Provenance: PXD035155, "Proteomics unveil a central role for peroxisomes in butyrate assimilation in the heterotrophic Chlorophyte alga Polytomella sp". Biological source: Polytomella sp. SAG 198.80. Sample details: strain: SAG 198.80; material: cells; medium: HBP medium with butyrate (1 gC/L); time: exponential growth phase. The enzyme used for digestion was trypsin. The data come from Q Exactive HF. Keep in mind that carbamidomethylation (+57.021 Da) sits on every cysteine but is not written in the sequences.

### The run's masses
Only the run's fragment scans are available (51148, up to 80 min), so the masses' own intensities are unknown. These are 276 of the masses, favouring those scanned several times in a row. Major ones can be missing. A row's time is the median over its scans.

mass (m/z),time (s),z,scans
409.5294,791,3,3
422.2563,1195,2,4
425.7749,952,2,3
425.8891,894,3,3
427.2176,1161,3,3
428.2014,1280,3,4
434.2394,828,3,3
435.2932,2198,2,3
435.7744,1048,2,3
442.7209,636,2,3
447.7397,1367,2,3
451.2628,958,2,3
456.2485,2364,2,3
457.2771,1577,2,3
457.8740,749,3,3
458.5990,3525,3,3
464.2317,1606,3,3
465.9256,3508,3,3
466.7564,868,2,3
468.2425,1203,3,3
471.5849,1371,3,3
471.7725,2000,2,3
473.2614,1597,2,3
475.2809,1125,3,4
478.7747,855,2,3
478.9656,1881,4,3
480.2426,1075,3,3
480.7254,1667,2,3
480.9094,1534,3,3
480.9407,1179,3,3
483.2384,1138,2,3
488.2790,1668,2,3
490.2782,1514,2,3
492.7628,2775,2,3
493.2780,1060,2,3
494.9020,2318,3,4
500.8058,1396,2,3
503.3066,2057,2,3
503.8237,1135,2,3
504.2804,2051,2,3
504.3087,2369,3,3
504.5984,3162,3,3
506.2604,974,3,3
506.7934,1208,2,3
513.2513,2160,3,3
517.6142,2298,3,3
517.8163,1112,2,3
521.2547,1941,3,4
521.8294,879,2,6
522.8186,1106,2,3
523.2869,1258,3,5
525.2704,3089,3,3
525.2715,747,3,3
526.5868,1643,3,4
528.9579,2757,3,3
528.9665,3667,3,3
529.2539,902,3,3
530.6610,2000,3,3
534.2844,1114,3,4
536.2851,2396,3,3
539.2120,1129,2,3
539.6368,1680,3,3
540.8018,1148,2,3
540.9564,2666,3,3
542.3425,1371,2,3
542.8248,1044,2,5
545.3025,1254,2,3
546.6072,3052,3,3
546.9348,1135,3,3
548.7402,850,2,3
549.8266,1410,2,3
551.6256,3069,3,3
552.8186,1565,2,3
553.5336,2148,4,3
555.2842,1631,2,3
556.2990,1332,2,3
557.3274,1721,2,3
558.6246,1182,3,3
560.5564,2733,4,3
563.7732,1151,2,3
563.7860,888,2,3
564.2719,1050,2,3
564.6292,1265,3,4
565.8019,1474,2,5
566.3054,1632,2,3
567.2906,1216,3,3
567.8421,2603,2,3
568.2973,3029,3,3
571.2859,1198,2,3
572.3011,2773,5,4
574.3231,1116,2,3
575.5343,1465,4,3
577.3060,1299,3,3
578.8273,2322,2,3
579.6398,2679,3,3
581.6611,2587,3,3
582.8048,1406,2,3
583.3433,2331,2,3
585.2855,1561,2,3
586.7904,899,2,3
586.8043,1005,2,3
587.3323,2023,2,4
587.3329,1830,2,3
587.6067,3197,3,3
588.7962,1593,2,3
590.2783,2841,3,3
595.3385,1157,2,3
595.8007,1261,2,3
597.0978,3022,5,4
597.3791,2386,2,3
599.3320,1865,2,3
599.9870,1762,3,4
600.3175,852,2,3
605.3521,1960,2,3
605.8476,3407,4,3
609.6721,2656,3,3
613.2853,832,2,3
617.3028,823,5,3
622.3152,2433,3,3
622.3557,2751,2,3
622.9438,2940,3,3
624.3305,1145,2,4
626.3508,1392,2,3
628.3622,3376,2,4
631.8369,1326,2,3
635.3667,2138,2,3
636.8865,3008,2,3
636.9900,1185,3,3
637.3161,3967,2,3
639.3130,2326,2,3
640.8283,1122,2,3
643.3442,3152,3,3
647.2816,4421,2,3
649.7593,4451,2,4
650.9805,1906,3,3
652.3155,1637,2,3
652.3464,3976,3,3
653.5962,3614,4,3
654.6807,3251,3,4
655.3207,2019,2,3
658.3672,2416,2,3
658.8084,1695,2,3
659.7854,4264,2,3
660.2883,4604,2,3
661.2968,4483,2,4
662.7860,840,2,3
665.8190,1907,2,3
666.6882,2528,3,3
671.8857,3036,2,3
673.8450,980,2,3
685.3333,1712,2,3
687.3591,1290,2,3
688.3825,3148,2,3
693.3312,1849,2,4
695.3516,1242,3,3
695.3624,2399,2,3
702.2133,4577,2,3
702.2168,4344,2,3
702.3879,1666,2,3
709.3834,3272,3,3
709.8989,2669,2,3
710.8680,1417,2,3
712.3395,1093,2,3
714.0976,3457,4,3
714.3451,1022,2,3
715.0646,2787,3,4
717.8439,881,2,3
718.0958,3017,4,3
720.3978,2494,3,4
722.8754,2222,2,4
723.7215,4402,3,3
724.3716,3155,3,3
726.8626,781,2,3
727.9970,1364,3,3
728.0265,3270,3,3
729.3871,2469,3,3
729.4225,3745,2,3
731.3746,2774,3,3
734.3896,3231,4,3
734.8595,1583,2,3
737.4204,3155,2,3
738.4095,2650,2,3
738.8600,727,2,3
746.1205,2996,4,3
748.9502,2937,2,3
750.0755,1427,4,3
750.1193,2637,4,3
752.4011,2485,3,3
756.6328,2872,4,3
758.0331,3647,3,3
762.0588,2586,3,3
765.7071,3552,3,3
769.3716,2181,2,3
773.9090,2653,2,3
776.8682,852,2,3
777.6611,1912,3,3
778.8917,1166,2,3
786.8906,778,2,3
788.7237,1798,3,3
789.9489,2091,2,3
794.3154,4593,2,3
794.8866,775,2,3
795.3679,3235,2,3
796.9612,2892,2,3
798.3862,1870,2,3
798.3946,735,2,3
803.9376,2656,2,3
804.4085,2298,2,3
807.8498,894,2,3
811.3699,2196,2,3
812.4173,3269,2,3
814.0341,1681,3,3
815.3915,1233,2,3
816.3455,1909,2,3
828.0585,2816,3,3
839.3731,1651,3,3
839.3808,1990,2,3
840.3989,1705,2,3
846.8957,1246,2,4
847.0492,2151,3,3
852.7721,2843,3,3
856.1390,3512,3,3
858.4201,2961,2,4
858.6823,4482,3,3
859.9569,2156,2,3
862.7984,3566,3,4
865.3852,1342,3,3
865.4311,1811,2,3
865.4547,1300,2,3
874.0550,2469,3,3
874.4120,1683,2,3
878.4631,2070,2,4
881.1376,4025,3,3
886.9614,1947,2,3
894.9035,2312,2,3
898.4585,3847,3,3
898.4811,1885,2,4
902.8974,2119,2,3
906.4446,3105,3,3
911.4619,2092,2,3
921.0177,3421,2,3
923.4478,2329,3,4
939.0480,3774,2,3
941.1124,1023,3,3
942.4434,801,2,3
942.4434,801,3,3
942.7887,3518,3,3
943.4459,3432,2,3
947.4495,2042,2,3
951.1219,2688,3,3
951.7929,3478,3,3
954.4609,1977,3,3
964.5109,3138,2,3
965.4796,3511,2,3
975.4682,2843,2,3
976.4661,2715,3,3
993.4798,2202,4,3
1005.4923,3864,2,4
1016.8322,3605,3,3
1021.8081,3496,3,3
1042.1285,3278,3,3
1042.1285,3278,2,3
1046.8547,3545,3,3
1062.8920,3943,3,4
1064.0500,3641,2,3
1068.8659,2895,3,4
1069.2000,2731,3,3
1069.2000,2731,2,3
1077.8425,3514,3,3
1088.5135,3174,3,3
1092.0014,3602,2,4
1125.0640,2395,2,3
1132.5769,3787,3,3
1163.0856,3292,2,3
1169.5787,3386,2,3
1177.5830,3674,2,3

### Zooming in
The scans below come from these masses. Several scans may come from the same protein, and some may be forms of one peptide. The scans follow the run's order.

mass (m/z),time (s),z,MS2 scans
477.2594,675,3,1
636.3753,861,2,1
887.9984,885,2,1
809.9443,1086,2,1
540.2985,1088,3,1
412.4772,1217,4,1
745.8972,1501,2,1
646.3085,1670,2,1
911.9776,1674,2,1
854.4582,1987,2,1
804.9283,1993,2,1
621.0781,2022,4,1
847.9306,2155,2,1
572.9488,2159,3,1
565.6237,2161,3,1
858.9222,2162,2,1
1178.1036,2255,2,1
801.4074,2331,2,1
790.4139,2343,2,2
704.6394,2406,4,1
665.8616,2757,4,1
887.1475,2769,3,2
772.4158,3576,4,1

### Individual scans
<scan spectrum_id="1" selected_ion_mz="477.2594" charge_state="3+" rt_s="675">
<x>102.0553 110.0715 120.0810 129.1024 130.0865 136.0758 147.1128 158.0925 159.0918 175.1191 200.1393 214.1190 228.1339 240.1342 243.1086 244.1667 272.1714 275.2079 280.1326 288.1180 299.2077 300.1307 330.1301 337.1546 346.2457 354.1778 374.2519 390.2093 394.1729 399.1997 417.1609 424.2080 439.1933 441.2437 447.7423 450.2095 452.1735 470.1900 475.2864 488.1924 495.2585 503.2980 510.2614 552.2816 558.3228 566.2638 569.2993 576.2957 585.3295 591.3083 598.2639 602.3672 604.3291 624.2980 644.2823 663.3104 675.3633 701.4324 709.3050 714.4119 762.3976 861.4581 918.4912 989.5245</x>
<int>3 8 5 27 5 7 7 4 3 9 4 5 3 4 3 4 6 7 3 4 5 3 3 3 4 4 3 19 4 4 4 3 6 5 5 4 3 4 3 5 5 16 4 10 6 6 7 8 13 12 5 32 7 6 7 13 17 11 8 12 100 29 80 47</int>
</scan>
Top hit: IGGVNAGVSAEEAKK
Probability correct: 99%
Protein: Phosphate acetyltransferase (PPAR00522_LOCUS16379, A0A7S0VCB8, Polytomella parva)
Peak assignments:
147.1128  y1+
275.2079  y2+
346.2457  y3+
475.2864  y4+
604.3291  y5+
675.3633  y6+
762.3976  y7+
861.4581  y8+
918.4912  y9+
989.5245  y10+
495.2585  y10++
552.2816  y11++
228.1339  b3+
441.2437  b5+
569.2993  b7+
129.1024  y1-H2O+
130.0865  y1-NH3+
200.1393  a3+
214.1190  int. VN
243.1086  int. NAG
288.1180  int. SAE
330.1301  int. AEE
417.1609  int. SAEE
102.0553  Imm-E

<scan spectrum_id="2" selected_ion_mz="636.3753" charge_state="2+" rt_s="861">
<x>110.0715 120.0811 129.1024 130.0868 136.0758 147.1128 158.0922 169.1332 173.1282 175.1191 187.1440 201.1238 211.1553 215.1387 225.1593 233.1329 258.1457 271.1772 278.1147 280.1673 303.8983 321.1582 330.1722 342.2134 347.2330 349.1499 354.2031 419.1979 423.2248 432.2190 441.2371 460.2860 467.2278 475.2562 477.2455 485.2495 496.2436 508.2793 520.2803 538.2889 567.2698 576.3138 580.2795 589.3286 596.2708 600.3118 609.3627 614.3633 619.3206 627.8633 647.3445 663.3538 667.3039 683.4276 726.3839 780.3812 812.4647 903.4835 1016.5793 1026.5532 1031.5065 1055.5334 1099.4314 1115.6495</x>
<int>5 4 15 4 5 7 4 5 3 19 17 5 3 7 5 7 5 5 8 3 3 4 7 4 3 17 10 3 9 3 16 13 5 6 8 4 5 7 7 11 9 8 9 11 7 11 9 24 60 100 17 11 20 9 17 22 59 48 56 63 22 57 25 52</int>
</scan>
Top hit: RVLTAAAEITAR
Probability correct: 99%
Protein: Phosphate acetyltransferase (PPAR00522_LOCUS16379, A0A7S0VCB8, Polytomella parva)
Peak assignments:
175.1191  y1+
460.2860  y4+
589.3286  y5+
903.4835  y9+
1016.5793  y10+
1115.6495  y11+
683.4276  b7+
342.2134  b7++
812.4647  b8+
158.0922  y1-NH3+
330.1722  y3-NH3+
627.8633  precursor-NH3++

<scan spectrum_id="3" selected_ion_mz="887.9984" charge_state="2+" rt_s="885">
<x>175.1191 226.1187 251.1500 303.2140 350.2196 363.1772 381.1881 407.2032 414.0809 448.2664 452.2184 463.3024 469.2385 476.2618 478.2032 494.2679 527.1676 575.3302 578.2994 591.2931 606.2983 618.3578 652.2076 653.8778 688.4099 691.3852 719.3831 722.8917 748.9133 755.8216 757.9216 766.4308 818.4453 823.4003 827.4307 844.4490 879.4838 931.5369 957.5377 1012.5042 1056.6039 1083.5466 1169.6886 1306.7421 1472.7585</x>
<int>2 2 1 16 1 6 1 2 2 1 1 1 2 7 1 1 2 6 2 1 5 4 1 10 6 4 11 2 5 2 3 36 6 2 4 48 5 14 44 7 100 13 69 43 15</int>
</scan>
Top hit: KDPQHIVLPESLDKR
Probability correct: 99%
Protein: Phosphate acetyltransferase (PPAR00522_LOCUS16379, A0A7S0VCB8, Polytomella parva)
Peak assignments:
175.1191  y1+
303.2140  y2+
618.3578  y5+
844.4490  y7+
957.5377  y8+
1056.6039  y9+
1169.6886  y10+
1306.7421  y11+
653.8778  y11++
766.4308  y13++
469.2385  b4+
606.2983  b5+
719.3831  b6+
818.4453  b7+
931.5369  b8+
1472.7585  b13+
827.4307  y7-NH3+
757.9216  y13-NH3++
226.1187  b2-H2O+
452.2184  b4-NH3+
691.3852  a6+
879.4838  precursor-NH3++
251.1500  int. HI
350.2196  int. HIV
363.1772  int. PQH
463.3024  int. HIVL
476.2618  int. PQHI
478.2032  int. DPQH
575.3302  int. PQHIV
688.4099  int. PQHIVL

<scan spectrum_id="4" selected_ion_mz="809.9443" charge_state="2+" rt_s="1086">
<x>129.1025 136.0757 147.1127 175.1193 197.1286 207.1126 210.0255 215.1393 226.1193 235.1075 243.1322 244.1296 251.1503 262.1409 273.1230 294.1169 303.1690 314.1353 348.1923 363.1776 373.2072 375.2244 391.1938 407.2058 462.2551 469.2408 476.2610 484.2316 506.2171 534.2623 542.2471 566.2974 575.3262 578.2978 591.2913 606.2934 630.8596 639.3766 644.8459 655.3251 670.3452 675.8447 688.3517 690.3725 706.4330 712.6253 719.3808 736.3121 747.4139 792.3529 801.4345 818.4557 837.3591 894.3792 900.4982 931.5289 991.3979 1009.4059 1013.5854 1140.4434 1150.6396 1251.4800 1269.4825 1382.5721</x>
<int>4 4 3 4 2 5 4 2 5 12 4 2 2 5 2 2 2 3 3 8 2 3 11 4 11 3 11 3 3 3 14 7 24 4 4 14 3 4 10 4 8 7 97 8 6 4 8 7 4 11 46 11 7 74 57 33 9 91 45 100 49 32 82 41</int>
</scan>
Relative to scan 3, this peptide measures about 156.11 Da lighter. Recurring here: that scan's b4+, b5+, b6+, b7+ and b8+. Shifted by that mass: that scan's y5+ to 462.2551 (y4+ here), y7+ to 688.3517 (y6+ here), y8+ to 801.4345 (y7+ here), y9+ to 900.4982 (y8+ here), y10+ to 1013.5854 (y9+ here).
Top hit: KDPQHIVLPESLDK
Probability correct: 99%
Protein: Phosphate acetyltransferase (PPAR00522_LOCUS16379, A0A7S0VCB8, Polytomella parva)
Peak assignments:
147.1127  y1+
262.1409  y2+
375.2244  y3+
462.2551  y4+
591.2913  y5+
688.3517  y6+
801.4345  y7+
900.4982  y8+
1013.5854  y9+
1150.6396  y10+
244.1296  b2+
469.2408  b4+
606.2934  b5+
719.3808  b6+
818.4557  b7+
931.5289  b8+
129.1025  y1-H2O+
670.3452  y6-H2O+
630.8596  y11-H2O++
226.1193  b2-H2O+
314.1353  int. PES
363.1776  int. PQH
476.2610  int. PQHI
542.2471  int. PESLD
575.3262  int. PQHIV

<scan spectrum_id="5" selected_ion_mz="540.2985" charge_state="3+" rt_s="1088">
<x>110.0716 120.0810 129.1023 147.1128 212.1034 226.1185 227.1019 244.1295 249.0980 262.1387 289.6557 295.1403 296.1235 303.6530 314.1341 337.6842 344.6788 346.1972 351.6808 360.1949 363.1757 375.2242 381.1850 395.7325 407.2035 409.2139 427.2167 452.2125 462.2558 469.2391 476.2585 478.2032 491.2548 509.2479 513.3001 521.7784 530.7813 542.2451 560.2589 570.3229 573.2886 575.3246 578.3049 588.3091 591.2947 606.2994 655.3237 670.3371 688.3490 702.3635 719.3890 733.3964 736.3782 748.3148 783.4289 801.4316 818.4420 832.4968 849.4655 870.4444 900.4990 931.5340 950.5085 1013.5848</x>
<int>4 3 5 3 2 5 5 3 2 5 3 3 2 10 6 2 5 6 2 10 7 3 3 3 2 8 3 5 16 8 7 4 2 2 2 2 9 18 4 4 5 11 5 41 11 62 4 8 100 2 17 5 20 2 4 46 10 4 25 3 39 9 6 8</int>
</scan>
The same neutral mass as scan 4, in a different charge state and at about the same time. Recurring here: that scan's y2+, y3+, y4+, y5+, y6+, y7+, y8+ and y9+.
Top hit: KDPQHIVLPESLDK
Probability correct: 99%
Protein: Phosphate acetyltransferase (PPAR00522_LOCUS16379, A0A7S0VCB8, Polytomella parva)
Peak assignments:
147.1128  y1+
262.1387  y2+
375.2242  y3+
462.2558  y4+
591.2947  y5+
688.3490  y6+
344.6788  y6++
801.4316  y7+
900.4990  y8+
1013.5848  y9+
244.1295  b2+
469.2391  b4+
606.2994  b5+
303.6530  b5++
719.3890  b6+
360.1949  b6++
818.4420  b7+
931.5340  b8+
129.1023  y1-H2O+
573.2886  y5-H2O+
670.3371  y6-H2O+
783.4289  y7-H2O+
226.1185  b2-H2O+
227.1019  b2-NH3+
452.2125  b4-NH3+
295.1403  b5-NH3++
702.3635  b6-NH3+
351.6808  b6-NH3++
578.3049  a5+
296.1235  int. PES-H2O
314.1341  int. PES
363.1757  int. PQH
427.2167  int. LPES
476.2585  int. PQHI
478.2032  int. DPQH
542.2451  int. PESLD
575.3246  int. PQHIV
110.0716  Imm-H

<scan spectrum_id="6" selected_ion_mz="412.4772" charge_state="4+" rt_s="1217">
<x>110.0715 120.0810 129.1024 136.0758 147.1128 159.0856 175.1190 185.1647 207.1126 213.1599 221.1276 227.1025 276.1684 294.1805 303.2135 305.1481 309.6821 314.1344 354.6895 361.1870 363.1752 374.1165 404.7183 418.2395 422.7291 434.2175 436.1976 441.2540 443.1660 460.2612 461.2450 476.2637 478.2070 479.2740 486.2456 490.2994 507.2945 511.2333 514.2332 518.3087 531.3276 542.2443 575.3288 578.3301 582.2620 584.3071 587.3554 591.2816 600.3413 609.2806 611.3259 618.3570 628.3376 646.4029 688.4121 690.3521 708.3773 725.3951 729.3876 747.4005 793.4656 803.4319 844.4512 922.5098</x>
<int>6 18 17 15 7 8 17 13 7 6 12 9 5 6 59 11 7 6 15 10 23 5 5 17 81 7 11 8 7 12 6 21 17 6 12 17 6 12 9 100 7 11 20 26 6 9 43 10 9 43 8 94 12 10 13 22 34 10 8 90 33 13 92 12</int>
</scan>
Against scan 3, the neutral mass is about 128.10 Da lighter. Recurring here: that scan's y1+, y2+, y5+ and y7+. Shifted by that mass: that scan's b5+ to 478.2070 (b4+ here), b6+ to 591.2816 (b5+ here), b7+ to 690.3521 (b6+ here), b8+ to 803.4319 (b7+ here).
Top hit: DPQHIVLPESLDKR
Probability correct: 99%
Protein: Phosphate acetyltransferase (PPAR00522_LOCUS16379, A0A7S0VCB8, Polytomella parva)
Peak assignments:
175.1190  y1+
303.2135  y2+
418.2395  y3+
531.3276  y4+
618.3570  y5+
309.6821  y5++
747.4005  y6+
844.4512  y7+
422.7291  y7++
479.2740  y8++
478.2070  b4+
591.2816  b5+
690.3521  b6+
803.4319  b7+
600.3413  y5-H2O+
729.3876  y6-H2O+
185.1647  int. IV-CO
213.1599  int. IV
227.1025  int. PE
314.1344  int. PES
363.1752  int. PQH
476.2637  int. PQHI
542.2443  int. PESLD
575.3288  int. PQHIV
688.4121  int. PQHIVL
110.0715  Imm-H

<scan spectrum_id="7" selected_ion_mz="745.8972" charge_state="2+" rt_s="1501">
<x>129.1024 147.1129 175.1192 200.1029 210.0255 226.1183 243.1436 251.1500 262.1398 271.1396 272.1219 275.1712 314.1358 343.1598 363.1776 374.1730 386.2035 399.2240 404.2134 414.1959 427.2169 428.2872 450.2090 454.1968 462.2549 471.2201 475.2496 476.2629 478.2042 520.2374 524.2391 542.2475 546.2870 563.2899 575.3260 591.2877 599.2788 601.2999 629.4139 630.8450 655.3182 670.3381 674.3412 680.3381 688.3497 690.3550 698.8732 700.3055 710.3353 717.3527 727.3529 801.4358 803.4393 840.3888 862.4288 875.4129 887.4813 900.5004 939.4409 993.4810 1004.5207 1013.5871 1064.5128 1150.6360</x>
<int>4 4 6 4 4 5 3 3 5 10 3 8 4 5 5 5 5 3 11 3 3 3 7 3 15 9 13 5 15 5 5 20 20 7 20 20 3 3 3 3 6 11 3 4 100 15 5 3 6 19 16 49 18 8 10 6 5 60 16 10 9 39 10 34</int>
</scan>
Relative to scan 5, this peptide measures about 128.09 Da lighter. The peaks in common include that scan's y1+, y2+, y4+, y6+, y7+ and y9+. Shifted by that mass: that scan's b5+ to 478.2042 (b4+ here), b6+ to 591.2877 (b5+ here), b7+ to 690.3550 (b6+ here), b8+ to 803.4393 (b7+ here).
Top hit: DPQHIVLPESLDK
Probability correct: 99%
Protein: Phosphate acetyltransferase (PPAR00522_LOCUS16379, A0A7S0VCB8, Polytomella parva)
Peak assignments:
147.1129  y1+
262.1398  y2+
462.2549  y4+
688.3497  y6+
801.4358  y7+
1013.5871  y9+
1150.6360  y10+
478.2042  b4+
591.2877  b5+
690.3550  b6+
803.4393  b7+
900.5004  b8+
129.1024  y1-H2O+
670.3381  y6-H2O+
630.8450  y11-H2O++
450.2090  a4+
563.2899  a5+
226.1183  int. PQ
251.1500  int. HI
314.1358  int. PES
363.1776  int. PQH
427.2169  int. LPES
476.2629  int. PQHI
542.2475  int. PESLD
575.3260  int. PQHIV

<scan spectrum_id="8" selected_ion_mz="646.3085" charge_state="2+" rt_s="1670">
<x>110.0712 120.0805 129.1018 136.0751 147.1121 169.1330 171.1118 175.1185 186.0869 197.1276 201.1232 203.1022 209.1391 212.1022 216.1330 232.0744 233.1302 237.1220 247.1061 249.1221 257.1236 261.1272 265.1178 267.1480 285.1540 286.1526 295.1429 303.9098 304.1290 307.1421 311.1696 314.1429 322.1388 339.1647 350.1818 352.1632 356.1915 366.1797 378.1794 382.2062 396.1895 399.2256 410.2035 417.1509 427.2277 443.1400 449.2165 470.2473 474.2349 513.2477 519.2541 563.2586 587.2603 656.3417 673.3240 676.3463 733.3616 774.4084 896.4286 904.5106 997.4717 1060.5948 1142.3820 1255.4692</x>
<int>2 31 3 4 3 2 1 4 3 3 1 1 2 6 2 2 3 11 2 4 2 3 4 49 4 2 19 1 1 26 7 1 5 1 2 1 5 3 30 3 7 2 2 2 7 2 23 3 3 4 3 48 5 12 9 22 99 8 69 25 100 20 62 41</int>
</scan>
Top hit: FFTYGINAACK
Probability correct: 99%
Protein: Phosphate acetyltransferase (PPAR00522_LOCUS16379, A0A7S0VCB8, Polytomella parva)
Peak assignments:
147.1121  y1+
307.1421  y2+
378.1794  y3+
449.2165  y4+
563.2586  y5+
676.3463  y6+
733.3616  y7+
896.4286  y8+
997.4717  y9+
295.1429  b2+
396.1895  b3+
129.1018  y1-H2O+
267.1480  a2+
171.1118  int. GI
186.0869  int. NA
232.0744  int. AC
237.1220  int. TY-CO
247.1061  int. TY-H2O
249.1221  int. FT
257.1236  int. NAA
265.1178  int. TY
285.1540  int. GIN
304.1290  int. TYG-H2O
322.1388  int. TYG
356.1915  int. GINA
417.1509  int. NAAC
120.0805  Imm-F
136.0751  Imm-Y

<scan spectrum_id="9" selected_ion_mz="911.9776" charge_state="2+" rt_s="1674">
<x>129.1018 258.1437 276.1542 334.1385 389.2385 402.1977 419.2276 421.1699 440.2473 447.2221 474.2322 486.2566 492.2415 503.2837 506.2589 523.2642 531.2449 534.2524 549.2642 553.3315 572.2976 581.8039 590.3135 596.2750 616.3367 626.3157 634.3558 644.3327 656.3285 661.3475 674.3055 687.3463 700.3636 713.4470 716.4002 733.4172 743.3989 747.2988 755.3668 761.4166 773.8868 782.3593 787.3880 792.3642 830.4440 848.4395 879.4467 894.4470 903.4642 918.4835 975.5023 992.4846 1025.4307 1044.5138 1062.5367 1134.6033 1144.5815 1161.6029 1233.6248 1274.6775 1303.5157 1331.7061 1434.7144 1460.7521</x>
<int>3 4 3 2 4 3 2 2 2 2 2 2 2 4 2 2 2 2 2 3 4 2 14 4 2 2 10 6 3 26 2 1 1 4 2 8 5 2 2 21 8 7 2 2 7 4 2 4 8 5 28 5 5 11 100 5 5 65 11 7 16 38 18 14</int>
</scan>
Top hit: KSFEGLVSGSAVASNLEK
Probability correct: 99%
Protein: Phosphate acetyltransferase (PPAR00522_LOCUS16379, A0A7S0VCB8, Polytomella parva)
Peak assignments:
276.1542  y2+
389.2385  y3+
503.2837  y4+
590.3135  y5+
661.3475  y6+
918.4835  y9+
975.5023  y10+
1062.5367  y11+
1161.6029  y12+
1274.6775  y13+
1331.7061  y14+
1460.7521  y15+
492.2415  b4+
549.2642  b5+
761.4166  b7+
848.4395  b8+
581.8039  b12++
1233.6248  b13+
1434.7144  b15+
129.1018  y1-H2O+
258.1437  y2-H2O+
486.2566  y4-NH3+
572.2976  y5-H2O+
1044.5138  y11-H2O+
474.2322  b4-H2O+
644.3327  b6-H2O+
743.3989  b7-H2O+
830.4440  b8-H2O+
523.2642  b11-H2O++
1144.5815  b12-H2O+
733.4172  a7+
903.4642  precursor-NH3++
334.1385  int. FEG
421.1699  int. SFEG
447.2221  int. FEGL

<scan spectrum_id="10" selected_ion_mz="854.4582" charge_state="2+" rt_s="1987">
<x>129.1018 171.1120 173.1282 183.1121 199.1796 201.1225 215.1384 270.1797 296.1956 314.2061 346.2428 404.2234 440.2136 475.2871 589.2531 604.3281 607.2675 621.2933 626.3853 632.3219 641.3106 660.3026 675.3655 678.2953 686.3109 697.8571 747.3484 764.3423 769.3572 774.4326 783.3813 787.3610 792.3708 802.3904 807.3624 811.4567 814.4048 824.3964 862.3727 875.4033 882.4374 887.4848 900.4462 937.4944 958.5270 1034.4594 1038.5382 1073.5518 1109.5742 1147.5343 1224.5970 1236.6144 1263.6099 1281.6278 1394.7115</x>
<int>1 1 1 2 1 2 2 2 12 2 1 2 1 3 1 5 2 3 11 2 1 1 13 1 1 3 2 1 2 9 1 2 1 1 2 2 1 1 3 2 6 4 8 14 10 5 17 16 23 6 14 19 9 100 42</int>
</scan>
Top hit: VTLLGDATYVAEEAKK
Probability correct: 99%
Protein: Phosphate acetyltransferase (PPAR00522_LOCUS16379, A0A7S0VCB8, Polytomella parva)
Peak assignments:
346.2428  y3+
475.2871  y4+
604.3281  y5+
675.3655  y6+
774.4326  y7+
937.4944  y8+
1038.5382  y9+
1109.5742  y10+
1224.5970  y11+
1281.6278  y12+
641.3106  y12++
1394.7115  y13+
697.8571  y13++
201.1225  b2+
314.2061  b3+
129.1018  y1-H2O+
1263.6099  y12-H2O+
183.1121  b2-H2O+
296.1956  b3-H2O+
173.1282  a2+
171.1120  int. LG
215.1384  int. TL

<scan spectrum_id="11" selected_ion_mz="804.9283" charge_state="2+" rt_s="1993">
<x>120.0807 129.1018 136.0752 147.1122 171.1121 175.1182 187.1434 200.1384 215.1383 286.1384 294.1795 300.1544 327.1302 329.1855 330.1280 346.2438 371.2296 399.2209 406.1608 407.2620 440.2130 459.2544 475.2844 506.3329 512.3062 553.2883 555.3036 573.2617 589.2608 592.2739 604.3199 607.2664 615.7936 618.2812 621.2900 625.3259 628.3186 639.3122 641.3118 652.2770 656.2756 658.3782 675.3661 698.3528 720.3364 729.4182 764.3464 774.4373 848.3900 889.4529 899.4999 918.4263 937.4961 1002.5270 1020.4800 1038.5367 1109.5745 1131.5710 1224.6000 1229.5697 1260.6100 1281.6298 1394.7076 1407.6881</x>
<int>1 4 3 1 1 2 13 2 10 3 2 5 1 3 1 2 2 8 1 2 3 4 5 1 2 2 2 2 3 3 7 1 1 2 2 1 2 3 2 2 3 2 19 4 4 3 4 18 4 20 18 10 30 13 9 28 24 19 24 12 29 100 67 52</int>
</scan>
Compared with scan 10, this peptide measures about 99.06 Da lighter. The peaks in common include that scan's y7+, y8+, y9+, y10+, y11+, y12+, y12++ and y13+.
Top hit: TLLGDATYVAEEAKK
Probability correct: 99%
Protein: Phosphate acetyltransferase (PPAR00522_LOCUS16379, A0A7S0VCB8, Polytomella parva)
Peak assignments:
147.1122  y1+
346.2438  y3+
475.2844  y4+
604.3199  y5+
675.3661  y6+
774.4373  y7+
937.4961  y8+
1038.5367  y9+
1109.5745  y10+
1224.6000  y11+
1281.6298  y12+
641.3118  y12++
1394.7076  y13+
215.1383  b2+
129.1018  y1-H2O+
553.2883  b6-H2O+
187.1434  a2+
171.1121  int. LG
200.1384  int. AK
286.1384  int. LGD
300.1544  int. VAE
330.1280  int. AEE
399.2209  int. LLGD
136.0752  Imm-Y

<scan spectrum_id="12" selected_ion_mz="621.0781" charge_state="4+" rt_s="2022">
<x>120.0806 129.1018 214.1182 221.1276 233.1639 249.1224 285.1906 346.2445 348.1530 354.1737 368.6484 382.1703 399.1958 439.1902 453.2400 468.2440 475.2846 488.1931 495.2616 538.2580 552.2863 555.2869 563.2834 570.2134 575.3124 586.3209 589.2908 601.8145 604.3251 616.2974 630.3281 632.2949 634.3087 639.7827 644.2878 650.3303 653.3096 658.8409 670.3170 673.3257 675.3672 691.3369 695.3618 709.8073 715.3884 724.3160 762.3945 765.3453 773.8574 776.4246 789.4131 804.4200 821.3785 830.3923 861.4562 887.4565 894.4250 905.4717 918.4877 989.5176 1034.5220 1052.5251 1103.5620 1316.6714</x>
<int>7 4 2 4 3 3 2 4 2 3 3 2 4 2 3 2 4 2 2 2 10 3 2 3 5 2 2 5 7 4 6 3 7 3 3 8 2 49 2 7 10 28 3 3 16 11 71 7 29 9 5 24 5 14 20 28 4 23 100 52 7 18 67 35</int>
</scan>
Relative to scan 1, the neutral mass is about 1051.53 Da heavier. Recurring here: scan 1's y5+, y6+, y7+, y8+, y9+, y10+, y10++ and y11++.
Top hit: SKFEAAGITFIGGVNAGVSAEEAKK
Probability correct: 99%
Protein: Phosphate acetyltransferase (PPAR00522_LOCUS16379, A0A7S0VCB8, Polytomella parva)
Peak assignments:
346.2445  y3+
475.2846  y4+
604.3251  y5+
675.3672  y6+
762.3945  y7+
861.4562  y8+
918.4877  y9+
989.5176  y10+
495.2616  y10++
1103.5620  y11+
552.2863  y11++
601.8145  y12++
630.3281  y13++
1316.6714  y14+
658.8409  y14++
715.3884  y15++
563.2834  b5+
634.3087  b6+
691.3369  b7+
804.4200  b8+
905.4717  b9+
453.2400  b9++
1052.5251  b10+
129.1018  y1-H2O+
586.3209  y5-H2O+
650.3303  y14-NH3++
616.2974  b6-H2O+
673.3257  b7-H2O+
887.4565  b9-H2O+
1034.5220  b10-H2O+
776.4246  a8+
214.1182  int. VN
221.1276  int. TF-CO
249.1224  int. TF
348.1530  int. FEA
120.0806  Imm-F

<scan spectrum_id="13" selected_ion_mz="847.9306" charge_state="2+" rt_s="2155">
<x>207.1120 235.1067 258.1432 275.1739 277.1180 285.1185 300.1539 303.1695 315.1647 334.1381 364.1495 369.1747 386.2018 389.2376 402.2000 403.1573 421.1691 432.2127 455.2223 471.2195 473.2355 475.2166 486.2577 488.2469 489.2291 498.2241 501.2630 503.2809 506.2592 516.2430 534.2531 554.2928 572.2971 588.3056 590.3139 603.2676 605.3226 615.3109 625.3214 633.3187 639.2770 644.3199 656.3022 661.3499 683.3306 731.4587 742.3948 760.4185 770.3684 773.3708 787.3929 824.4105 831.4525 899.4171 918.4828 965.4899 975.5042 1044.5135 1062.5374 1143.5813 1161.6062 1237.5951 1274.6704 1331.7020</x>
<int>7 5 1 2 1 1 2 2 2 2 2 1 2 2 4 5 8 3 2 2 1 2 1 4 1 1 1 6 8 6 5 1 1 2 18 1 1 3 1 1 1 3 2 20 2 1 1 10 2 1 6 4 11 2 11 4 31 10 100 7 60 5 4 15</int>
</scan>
Compared with scan 9, this peptide measures about 128.09 Da lighter. Recurring here: that scan's y4+, y5+, y6+, y9+, y10+, y11+, y12+ and y14+. Shifted by that mass: that scan's b4+ to 364.1495 (b3+ here), b5+ to 421.1691 (b4+ here), b7+ to 633.3187 (b6+ here).
Top hit: SFEGLVSGSAVASNLEK
Probability correct: 99%
Protein: Phosphate acetyltransferase (PPAR00522_LOCUS16379, A0A7S0VCB8, Polytomella parva)
Peak assignments:
389.2376  y3+
503.2809  y4+
590.3139  y5+
661.3499  y6+
760.4185  y7+
831.4525  y8+
918.4828  y9+
975.5042  y10+
1062.5374  y11+
1161.6062  y12+
1331.7020  y14+
235.1067  b2+
364.1495  b3+
421.1691  b4+
534.2531  b5+
633.3187  b6+
258.1432  y2-H2O+
486.2577  y4-NH3+
572.2971  y5-H2O+
644.3199  y6-NH3+
1044.5135  y11-H2O+
1143.5813  y12-H2O+
403.1573  b4-H2O+
516.2430  b5-H2O+
615.3109  b6-H2O+
207.1120  a2+
506.2592  a5+
605.3226  a6+
277.1180  int. FE
300.1539  int. EGL
315.1647  int. SNL
334.1381  int. FEG
386.2018  int. ASNL

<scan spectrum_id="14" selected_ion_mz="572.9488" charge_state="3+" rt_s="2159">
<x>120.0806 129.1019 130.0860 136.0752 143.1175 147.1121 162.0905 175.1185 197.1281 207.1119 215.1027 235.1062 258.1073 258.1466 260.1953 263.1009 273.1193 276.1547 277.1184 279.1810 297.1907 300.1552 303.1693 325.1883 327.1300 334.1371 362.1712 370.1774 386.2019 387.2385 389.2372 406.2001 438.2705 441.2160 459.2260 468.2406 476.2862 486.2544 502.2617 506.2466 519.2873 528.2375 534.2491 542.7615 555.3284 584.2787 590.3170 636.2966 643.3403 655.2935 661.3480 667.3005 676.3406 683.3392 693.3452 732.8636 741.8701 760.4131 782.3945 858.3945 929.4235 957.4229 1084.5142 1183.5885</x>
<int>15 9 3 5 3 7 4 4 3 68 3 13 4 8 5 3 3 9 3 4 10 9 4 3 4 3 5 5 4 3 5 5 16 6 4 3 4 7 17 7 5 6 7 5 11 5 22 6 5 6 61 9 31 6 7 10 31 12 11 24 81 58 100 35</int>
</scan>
Top hit: no peptide assigned

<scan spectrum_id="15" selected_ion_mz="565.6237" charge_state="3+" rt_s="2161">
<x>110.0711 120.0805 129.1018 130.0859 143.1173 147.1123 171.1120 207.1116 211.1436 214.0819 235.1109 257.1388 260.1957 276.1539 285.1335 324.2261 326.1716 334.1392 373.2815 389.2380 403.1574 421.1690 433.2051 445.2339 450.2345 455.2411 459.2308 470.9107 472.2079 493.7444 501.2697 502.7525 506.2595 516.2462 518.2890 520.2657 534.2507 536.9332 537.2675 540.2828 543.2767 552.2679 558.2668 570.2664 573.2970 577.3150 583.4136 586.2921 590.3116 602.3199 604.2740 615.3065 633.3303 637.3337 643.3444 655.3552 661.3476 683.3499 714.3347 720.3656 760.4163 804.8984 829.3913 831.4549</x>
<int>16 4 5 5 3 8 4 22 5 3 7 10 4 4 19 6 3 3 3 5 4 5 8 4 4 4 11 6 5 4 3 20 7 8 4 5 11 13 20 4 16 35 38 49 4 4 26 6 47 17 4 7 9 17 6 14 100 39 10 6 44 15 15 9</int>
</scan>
Same neutral mass as scan 13, at another charge and at about the same time. Recurring here: scan 13's b4+, b5+, y3+, y5+, y6+, y7+ and y8+.
Top hit: SFEGLVSGSAVASNLEK
Probability correct: 99%
Protein: Phosphate acetyltransferase (PPAR00522_LOCUS16379, A0A7S0VCB8, Polytomella parva)
Peak assignments:
147.1123  y1+
276.1539  y2+
389.2380  y3+
590.3116  y5+
661.3476  y6+
760.4163  y7+
831.4549  y8+
421.1690  b4+
534.2507  b5+
129.1018  y1-H2O+
130.0859  y1-NH3+
643.3444  y6-H2O+
403.1574  b4-H2O+
516.2462  b5-H2O+
615.3065  b6-H2O+
207.1116  a2+
506.2595  a5+
334.1392  int. FEG
120.0805  Imm-F

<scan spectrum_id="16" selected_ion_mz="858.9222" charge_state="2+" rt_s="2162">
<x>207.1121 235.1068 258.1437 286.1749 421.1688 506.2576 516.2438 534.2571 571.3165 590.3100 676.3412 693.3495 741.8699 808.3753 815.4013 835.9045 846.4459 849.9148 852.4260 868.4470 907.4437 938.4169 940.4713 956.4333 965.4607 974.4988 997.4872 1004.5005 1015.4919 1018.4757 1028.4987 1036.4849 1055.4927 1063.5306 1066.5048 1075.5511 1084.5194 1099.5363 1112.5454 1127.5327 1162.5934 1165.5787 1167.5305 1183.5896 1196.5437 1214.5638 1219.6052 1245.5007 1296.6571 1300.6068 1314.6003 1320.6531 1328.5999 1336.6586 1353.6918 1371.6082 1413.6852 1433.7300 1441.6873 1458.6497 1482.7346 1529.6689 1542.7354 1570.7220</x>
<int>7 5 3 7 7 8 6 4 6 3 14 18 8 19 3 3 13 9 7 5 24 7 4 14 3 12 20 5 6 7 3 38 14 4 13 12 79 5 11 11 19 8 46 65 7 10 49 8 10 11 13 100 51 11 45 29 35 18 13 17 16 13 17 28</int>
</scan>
Top hit: no confident match

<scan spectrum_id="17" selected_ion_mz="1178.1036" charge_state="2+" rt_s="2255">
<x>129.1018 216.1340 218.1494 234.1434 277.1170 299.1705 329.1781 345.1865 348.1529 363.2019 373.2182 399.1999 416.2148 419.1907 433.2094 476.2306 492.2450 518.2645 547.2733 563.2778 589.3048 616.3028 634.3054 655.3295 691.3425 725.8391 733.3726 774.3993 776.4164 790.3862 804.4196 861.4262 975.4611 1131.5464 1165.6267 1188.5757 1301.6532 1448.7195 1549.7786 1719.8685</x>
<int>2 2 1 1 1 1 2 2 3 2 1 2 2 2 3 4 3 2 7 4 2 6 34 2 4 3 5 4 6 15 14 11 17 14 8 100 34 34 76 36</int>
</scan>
Top hit: SKFEAAGITFIGGVNAGVSAEEAK picked at isotope +2
Probability correct: 99%
Protein: Phosphate acetyltransferase (PPAR00522_LOCUS16379, A0A7S0VCB8, Polytomella parva)
Peak assignments:
218.1494  y2+
476.2306  y4+
547.2733  y5+
634.3054  y6+
733.3726  y7+
790.3862  y8+
861.4262  y9+
975.4611  y10+
1131.5464  y12+
1188.5757  y13+
1301.6532  y14+
1448.7195  y15+
1549.7786  y16+
1719.8685  y18+
216.1340  b2+
363.2019  b3+
492.2450  b4+
563.2778  b5+
691.3425  b7+
804.4196  b8+
1165.6267  b11+
129.1018  y1-H2O+
329.1781  y3-H2O+
345.1865  b3-H2O+
616.3028  b6-H2O+
277.1170  int. FE
348.1529  int. FEA
419.1907  int. FEAA

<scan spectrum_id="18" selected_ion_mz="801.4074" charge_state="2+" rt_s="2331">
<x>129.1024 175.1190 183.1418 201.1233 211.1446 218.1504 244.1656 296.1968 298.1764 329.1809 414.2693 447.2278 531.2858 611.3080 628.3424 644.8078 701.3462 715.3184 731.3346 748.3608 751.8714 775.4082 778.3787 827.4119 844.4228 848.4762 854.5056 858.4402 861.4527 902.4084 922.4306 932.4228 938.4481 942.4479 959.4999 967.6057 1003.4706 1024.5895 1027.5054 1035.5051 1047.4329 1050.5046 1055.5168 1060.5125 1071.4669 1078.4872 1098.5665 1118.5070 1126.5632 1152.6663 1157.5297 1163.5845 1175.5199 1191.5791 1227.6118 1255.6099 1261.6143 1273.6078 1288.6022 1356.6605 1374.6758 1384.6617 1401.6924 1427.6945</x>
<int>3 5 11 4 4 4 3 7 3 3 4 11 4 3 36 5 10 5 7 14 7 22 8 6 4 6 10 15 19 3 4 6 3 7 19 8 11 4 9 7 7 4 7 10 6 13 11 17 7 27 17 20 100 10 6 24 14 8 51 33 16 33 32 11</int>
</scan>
Relative to scan 10, this peptide measures about 106.10 Da lighter. Recurring here: scan 10's b2+. Moved by the same mass: scan 10's y9+ to 932.4228 (y8+ here), y10+ to 1003.4706 (y9+ here), y11+ to 1118.5070 (y10+ here), y12+ to 1175.5199 (y11+ here), y13+ to 1288.6022 (y12+ here).
Top hit: VTLLGDATYVAEEAK with a sodium ion in place of a proton (+21.982 Da); the site is not settled
Probability correct: 90%
Protein: Phosphate acetyltransferase (PPAR00522_LOCUS16379, A0A7S0VCB8, Polytomella parva)
Peak assignments:
218.1504  y2+
932.4228  y8+
1003.4706  y9+
1118.5070  y10+
1175.5199  y11+
1288.6022  y12+
644.8078  y12++
1401.6924  y13+
701.3462  y13++
751.8714  y14++
201.1233  b2+
1255.6099  b12+
1384.6617  b13+
129.1024  y1-H2O+
329.1809  y3-H2O+
296.1968  b3-H2O+
1356.6605  a13+

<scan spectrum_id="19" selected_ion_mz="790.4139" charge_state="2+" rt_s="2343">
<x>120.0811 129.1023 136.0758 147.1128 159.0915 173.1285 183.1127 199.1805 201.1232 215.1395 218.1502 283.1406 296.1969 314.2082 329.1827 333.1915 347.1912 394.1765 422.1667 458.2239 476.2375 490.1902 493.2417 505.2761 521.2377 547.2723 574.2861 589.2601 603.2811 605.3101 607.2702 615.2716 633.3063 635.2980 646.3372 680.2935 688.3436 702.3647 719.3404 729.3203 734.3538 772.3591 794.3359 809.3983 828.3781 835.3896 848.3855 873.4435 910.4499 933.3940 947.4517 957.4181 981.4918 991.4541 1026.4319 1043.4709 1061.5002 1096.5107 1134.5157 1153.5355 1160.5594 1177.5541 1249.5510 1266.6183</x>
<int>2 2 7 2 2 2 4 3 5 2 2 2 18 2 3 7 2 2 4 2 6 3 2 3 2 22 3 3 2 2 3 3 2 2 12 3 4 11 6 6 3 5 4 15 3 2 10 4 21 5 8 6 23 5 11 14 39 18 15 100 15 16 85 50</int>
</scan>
Against scan 18, the neutral mass is about 21.99 Da lighter. Recurring here: that scan's b2+ and y2+. Shifted by that mass: scan 18's y8+ to 910.4499, y9+ to 981.4918, y10+ to 1096.5107, y11+ to 1153.5355, y12+ to 1266.6183.
Top hit: VTLLGDATYVAEEAK
Probability correct: 99%
Protein: Phosphate acetyltransferase (PPAR00522_LOCUS16379, A0A7S0VCB8, Polytomella parva)
Peak assignments:
147.1128  y1+
218.1502  y2+
347.1912  y3+
476.2375  y4+
547.2723  y5+
646.3372  y6+
809.3983  y7+
910.4499  y8+
981.4918  y9+
1096.5107  y10+
1153.5355  y11+
1266.6183  y12+
201.1232  b2+
314.2082  b3+
129.1023  y1-H2O+
329.1827  y3-H2O+
458.2239  y4-H2O+
183.1127  b2-H2O+
296.1969  b3-H2O+
173.1285  a2+
215.1395  int. TL
136.0758  Imm-Y

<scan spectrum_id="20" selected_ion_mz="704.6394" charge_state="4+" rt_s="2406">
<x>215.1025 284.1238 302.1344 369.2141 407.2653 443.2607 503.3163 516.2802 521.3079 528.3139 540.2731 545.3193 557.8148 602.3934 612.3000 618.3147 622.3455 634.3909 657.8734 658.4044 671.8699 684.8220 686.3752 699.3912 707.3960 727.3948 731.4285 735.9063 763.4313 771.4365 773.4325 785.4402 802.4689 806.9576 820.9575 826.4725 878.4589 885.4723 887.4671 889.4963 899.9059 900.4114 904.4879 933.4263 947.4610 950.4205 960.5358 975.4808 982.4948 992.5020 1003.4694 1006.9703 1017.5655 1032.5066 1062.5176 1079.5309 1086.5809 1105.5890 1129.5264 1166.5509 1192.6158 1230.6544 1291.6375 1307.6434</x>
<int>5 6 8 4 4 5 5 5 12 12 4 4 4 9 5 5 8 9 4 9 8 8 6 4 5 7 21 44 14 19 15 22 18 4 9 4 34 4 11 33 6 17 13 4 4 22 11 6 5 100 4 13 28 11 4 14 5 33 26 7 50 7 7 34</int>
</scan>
Top hit: RQLFLDNKVEVAGVAASGASAEVTAALK
Probability correct: 99%
Protein: Phosphate acetyltransferase (PPAR00522_LOCUS16379, A0A7S0VCB8, Polytomella parva)
Peak assignments:
503.3163  y5+
602.3934  y6+
731.4285  y7+
802.4689  y8+
889.4963  y9+
960.5358  y10+
1017.5655  y11+
545.3193  b4+
658.4044  b5+
773.4325  b6+
887.4671  b7+
557.8148  b9++
622.3455  b10++
671.8699  b11++
707.3960  b12++
735.9063  b13++
785.4402  b14++
820.9575  b15++
1086.5809  y12-H2O+
727.3948  b13-NH3++

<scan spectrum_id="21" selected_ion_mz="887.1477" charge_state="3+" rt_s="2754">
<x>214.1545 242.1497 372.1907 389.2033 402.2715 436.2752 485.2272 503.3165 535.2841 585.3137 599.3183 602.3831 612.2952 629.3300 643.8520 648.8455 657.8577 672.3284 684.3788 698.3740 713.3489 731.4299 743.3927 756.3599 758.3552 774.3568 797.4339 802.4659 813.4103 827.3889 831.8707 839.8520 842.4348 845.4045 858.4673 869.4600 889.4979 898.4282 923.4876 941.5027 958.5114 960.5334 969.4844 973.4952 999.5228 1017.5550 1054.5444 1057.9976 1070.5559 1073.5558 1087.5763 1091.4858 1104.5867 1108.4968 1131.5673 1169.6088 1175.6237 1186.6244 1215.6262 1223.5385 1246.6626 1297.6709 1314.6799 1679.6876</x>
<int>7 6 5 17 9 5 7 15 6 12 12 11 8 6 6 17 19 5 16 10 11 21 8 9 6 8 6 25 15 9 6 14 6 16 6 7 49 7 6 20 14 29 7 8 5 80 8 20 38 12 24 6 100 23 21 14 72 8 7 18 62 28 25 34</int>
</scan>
Against scan 20, this peptide measures about 156.11 Da lighter. Recurring here: scan 20's y5+, y6+, y7+, y8+, y9+, y10+ and y11+. Shifted by that mass, divided by the ion's charge: that scan's b13++ to 657.8577 (b12++ here).
Top hit: QLFLDNKVEVAGVAASGASAEVTAALK
Probability correct: 99%
Protein: Phosphate acetyltransferase (PPAR00522_LOCUS16379, A0A7S0VCB8, Polytomella parva)
Peak assignments:
402.2715  y4+
503.3165  y5+
602.3831  y6+
731.4299  y7+
802.4659  y8+
889.4979  y9+
960.5334  y10+
1017.5550  y11+
1104.5867  y12+
1175.6237  y13+
1246.6626  y14+
242.1497  b2+
1087.5763  b9+
657.8577  b12++
372.1907  b3-NH3+
599.3183  b5-H2O+
842.4348  b7-NH3+
941.5027  b8-NH3+
1070.5559  b9-NH3+
535.2841  b9-H2O++
1169.6088  b10-NH3+
585.3137  b10-NH3++
1297.6709  b12-NH3+
648.8455  b12-H2O++
214.1545  a2+

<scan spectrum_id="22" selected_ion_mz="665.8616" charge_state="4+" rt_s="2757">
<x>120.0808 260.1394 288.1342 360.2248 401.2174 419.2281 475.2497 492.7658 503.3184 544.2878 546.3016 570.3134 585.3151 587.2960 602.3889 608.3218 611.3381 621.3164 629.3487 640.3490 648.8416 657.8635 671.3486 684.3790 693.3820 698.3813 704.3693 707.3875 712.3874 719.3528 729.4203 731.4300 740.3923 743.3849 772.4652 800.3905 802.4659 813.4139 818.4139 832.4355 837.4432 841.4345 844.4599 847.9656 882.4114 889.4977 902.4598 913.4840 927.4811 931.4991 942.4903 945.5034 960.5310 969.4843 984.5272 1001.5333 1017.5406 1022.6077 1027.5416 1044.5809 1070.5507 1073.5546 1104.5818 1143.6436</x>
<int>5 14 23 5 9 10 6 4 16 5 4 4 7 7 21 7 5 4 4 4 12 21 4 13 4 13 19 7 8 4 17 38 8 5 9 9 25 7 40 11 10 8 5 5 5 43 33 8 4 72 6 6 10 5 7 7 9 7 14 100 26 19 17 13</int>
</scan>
Top hit: QLFLDNKVEVAGVAASGASAEVTAALK picked at isotope +1
Probability correct: 95%
Protein: Phosphate acetyltransferase (PPAR00522_LOCUS16379, A0A7S0VCB8, Polytomella parva)
Peak assignments:
503.3184  y5+
602.3889  y6+
731.4300  y7+
802.4659  y8+
889.4977  y9+
960.5310  y10+
1017.5406  y11+
1104.5818  y12+
844.4599  y26+++
544.2878  b9++
629.3487  b11++
657.8635  b12++
707.3875  b13++
1070.5507  b9-NH3+
585.3151  b10-NH3++
648.8416  b12-H2O++
698.3813  b13-H2O++
841.4345  b17-H2O++
120.0808  Imm-F

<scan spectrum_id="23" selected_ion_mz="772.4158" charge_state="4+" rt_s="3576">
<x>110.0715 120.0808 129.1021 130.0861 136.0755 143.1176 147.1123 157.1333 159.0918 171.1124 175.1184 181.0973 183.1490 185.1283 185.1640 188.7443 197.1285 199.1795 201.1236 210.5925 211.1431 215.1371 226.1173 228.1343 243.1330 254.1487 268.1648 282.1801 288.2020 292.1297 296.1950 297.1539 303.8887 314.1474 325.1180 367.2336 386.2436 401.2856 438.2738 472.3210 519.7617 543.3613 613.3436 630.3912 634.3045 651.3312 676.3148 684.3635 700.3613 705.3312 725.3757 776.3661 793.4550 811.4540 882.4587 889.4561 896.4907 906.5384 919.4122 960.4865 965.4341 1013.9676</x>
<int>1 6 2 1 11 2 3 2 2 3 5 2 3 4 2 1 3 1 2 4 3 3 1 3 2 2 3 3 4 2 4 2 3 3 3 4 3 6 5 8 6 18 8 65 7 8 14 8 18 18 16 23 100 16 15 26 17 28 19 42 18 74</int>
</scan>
Top hit: IALSLDSPVVISVNAQSGNADELYSAALLR
Probability correct: 90%
Protein: Phosphate acetyltransferase (PPAR00522_LOCUS16379, A0A7S0VCB8, Polytomella parva)
Peak assignments:
175.1184  y1+
288.2020  y2+
401.2856  y3+
472.3210  y4+
543.3613  y5+
630.3912  y6+
793.4550  y7+
906.5384  y8+
185.1283  b2+
367.2336  b4-H2O+
157.1333  a2+
296.1950  int. PVV
314.1474  int. NAQ
136.0755  Imm-Y

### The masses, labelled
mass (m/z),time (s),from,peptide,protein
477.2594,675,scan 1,IGGVNAGVSAEEAKK,Phosphate acetyltransferase (A0A7S0VCB8)
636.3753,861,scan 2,RVLTAAAEITAR,Phosphate acetyltransferase (A0A7S0VCB8)
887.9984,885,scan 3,KDPQHIVLPESLDKR,Phosphate acetyltransferase (A0A7S0VCB8)
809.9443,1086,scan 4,KDPQHIVLPESLDK,Phosphate acetyltransferase (A0A7S0VCB8)
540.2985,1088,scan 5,KDPQHIVLPESLDK,Phosphate acetyltransferase (A0A7S0VCB8)
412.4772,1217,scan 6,DPQHIVLPESLDKR,Phosphate acetyltransferase (A0A7S0VCB8)
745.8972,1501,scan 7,DPQHIVLPESLDK,Phosphate acetyltransferase (A0A7S0VCB8)
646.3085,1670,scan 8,FFTYGINAACK,Phosphate acetyltransferase (A0A7S0VCB8)
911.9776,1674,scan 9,KSFEGLVSGSAVASNLEK,Phosphate acetyltransferase (A0A7S0VCB8)
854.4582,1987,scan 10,VTLLGDATYVAEEAKK,Phosphate acetyltransferase (A0A7S0VCB8)
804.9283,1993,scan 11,TLLGDATYVAEEAKK,Phosphate acetyltransferase (A0A7S0VCB8)
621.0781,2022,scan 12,SKFEAAGITFIGGVNAGVSAEEAKK,Phosphate acetyltransferase (A0A7S0VCB8)
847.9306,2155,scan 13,SFEGLVSGSAVASNLEK,Phosphate acetyltransferase (A0A7S0VCB8)
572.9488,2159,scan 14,unknown,-
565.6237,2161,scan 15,SFEGLVSGSAVASNLEK,Phosphate acetyltransferase (A0A7S0VCB8)
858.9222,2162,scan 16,unknown,-
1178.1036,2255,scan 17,SKFEAAGITFIGGVNAGVSAEEAK picked at isotope +2,Phosphate acetyltransferase (A0A7S0VCB8)
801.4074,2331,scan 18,VTLLGDATYVAEEAK + a sodium ion in place of a proton (+21.982 Da) (site open),Phosphate acetyltransferase (A0A7S0VCB8)
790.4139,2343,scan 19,VTLLGDATYVAEEAK,Phosphate acetyltransferase (A0A7S0VCB8)
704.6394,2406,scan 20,RQLFLDNKVEVAGVAASGASAEVTAALK,Phosphate acetyltransferase (A0A7S0VCB8)
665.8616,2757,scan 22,QLFLDNKVEVAGVAASGASAEVTAALK picked at isotope +1,Phosphate acetyltransferase (A0A7S0VCB8)
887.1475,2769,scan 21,QLFLDNKVEVAGVAASGASAEVTAALK,Phosphate acetyltransferase (A0A7S0VCB8)
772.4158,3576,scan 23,IALSLDSPVVISVNAQSGNADELYSAALLR,Phosphate acetyltransferase (A0A7S0VCB8)

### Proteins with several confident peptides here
- Scans 1, 2, 3, 4, 5, 6, 7, 8, 9, 10, 11, 12, 13, 15, 17, 18, 19, 20, 21, 22 and 23: 17 peptides of Phosphate acetyltransferase (PPAR00522_LOCUS16379, A0A7S0VCB8, Polytomella parva). These scans cover residues 142-241, 254-290 and 295-310 of its 583 residues.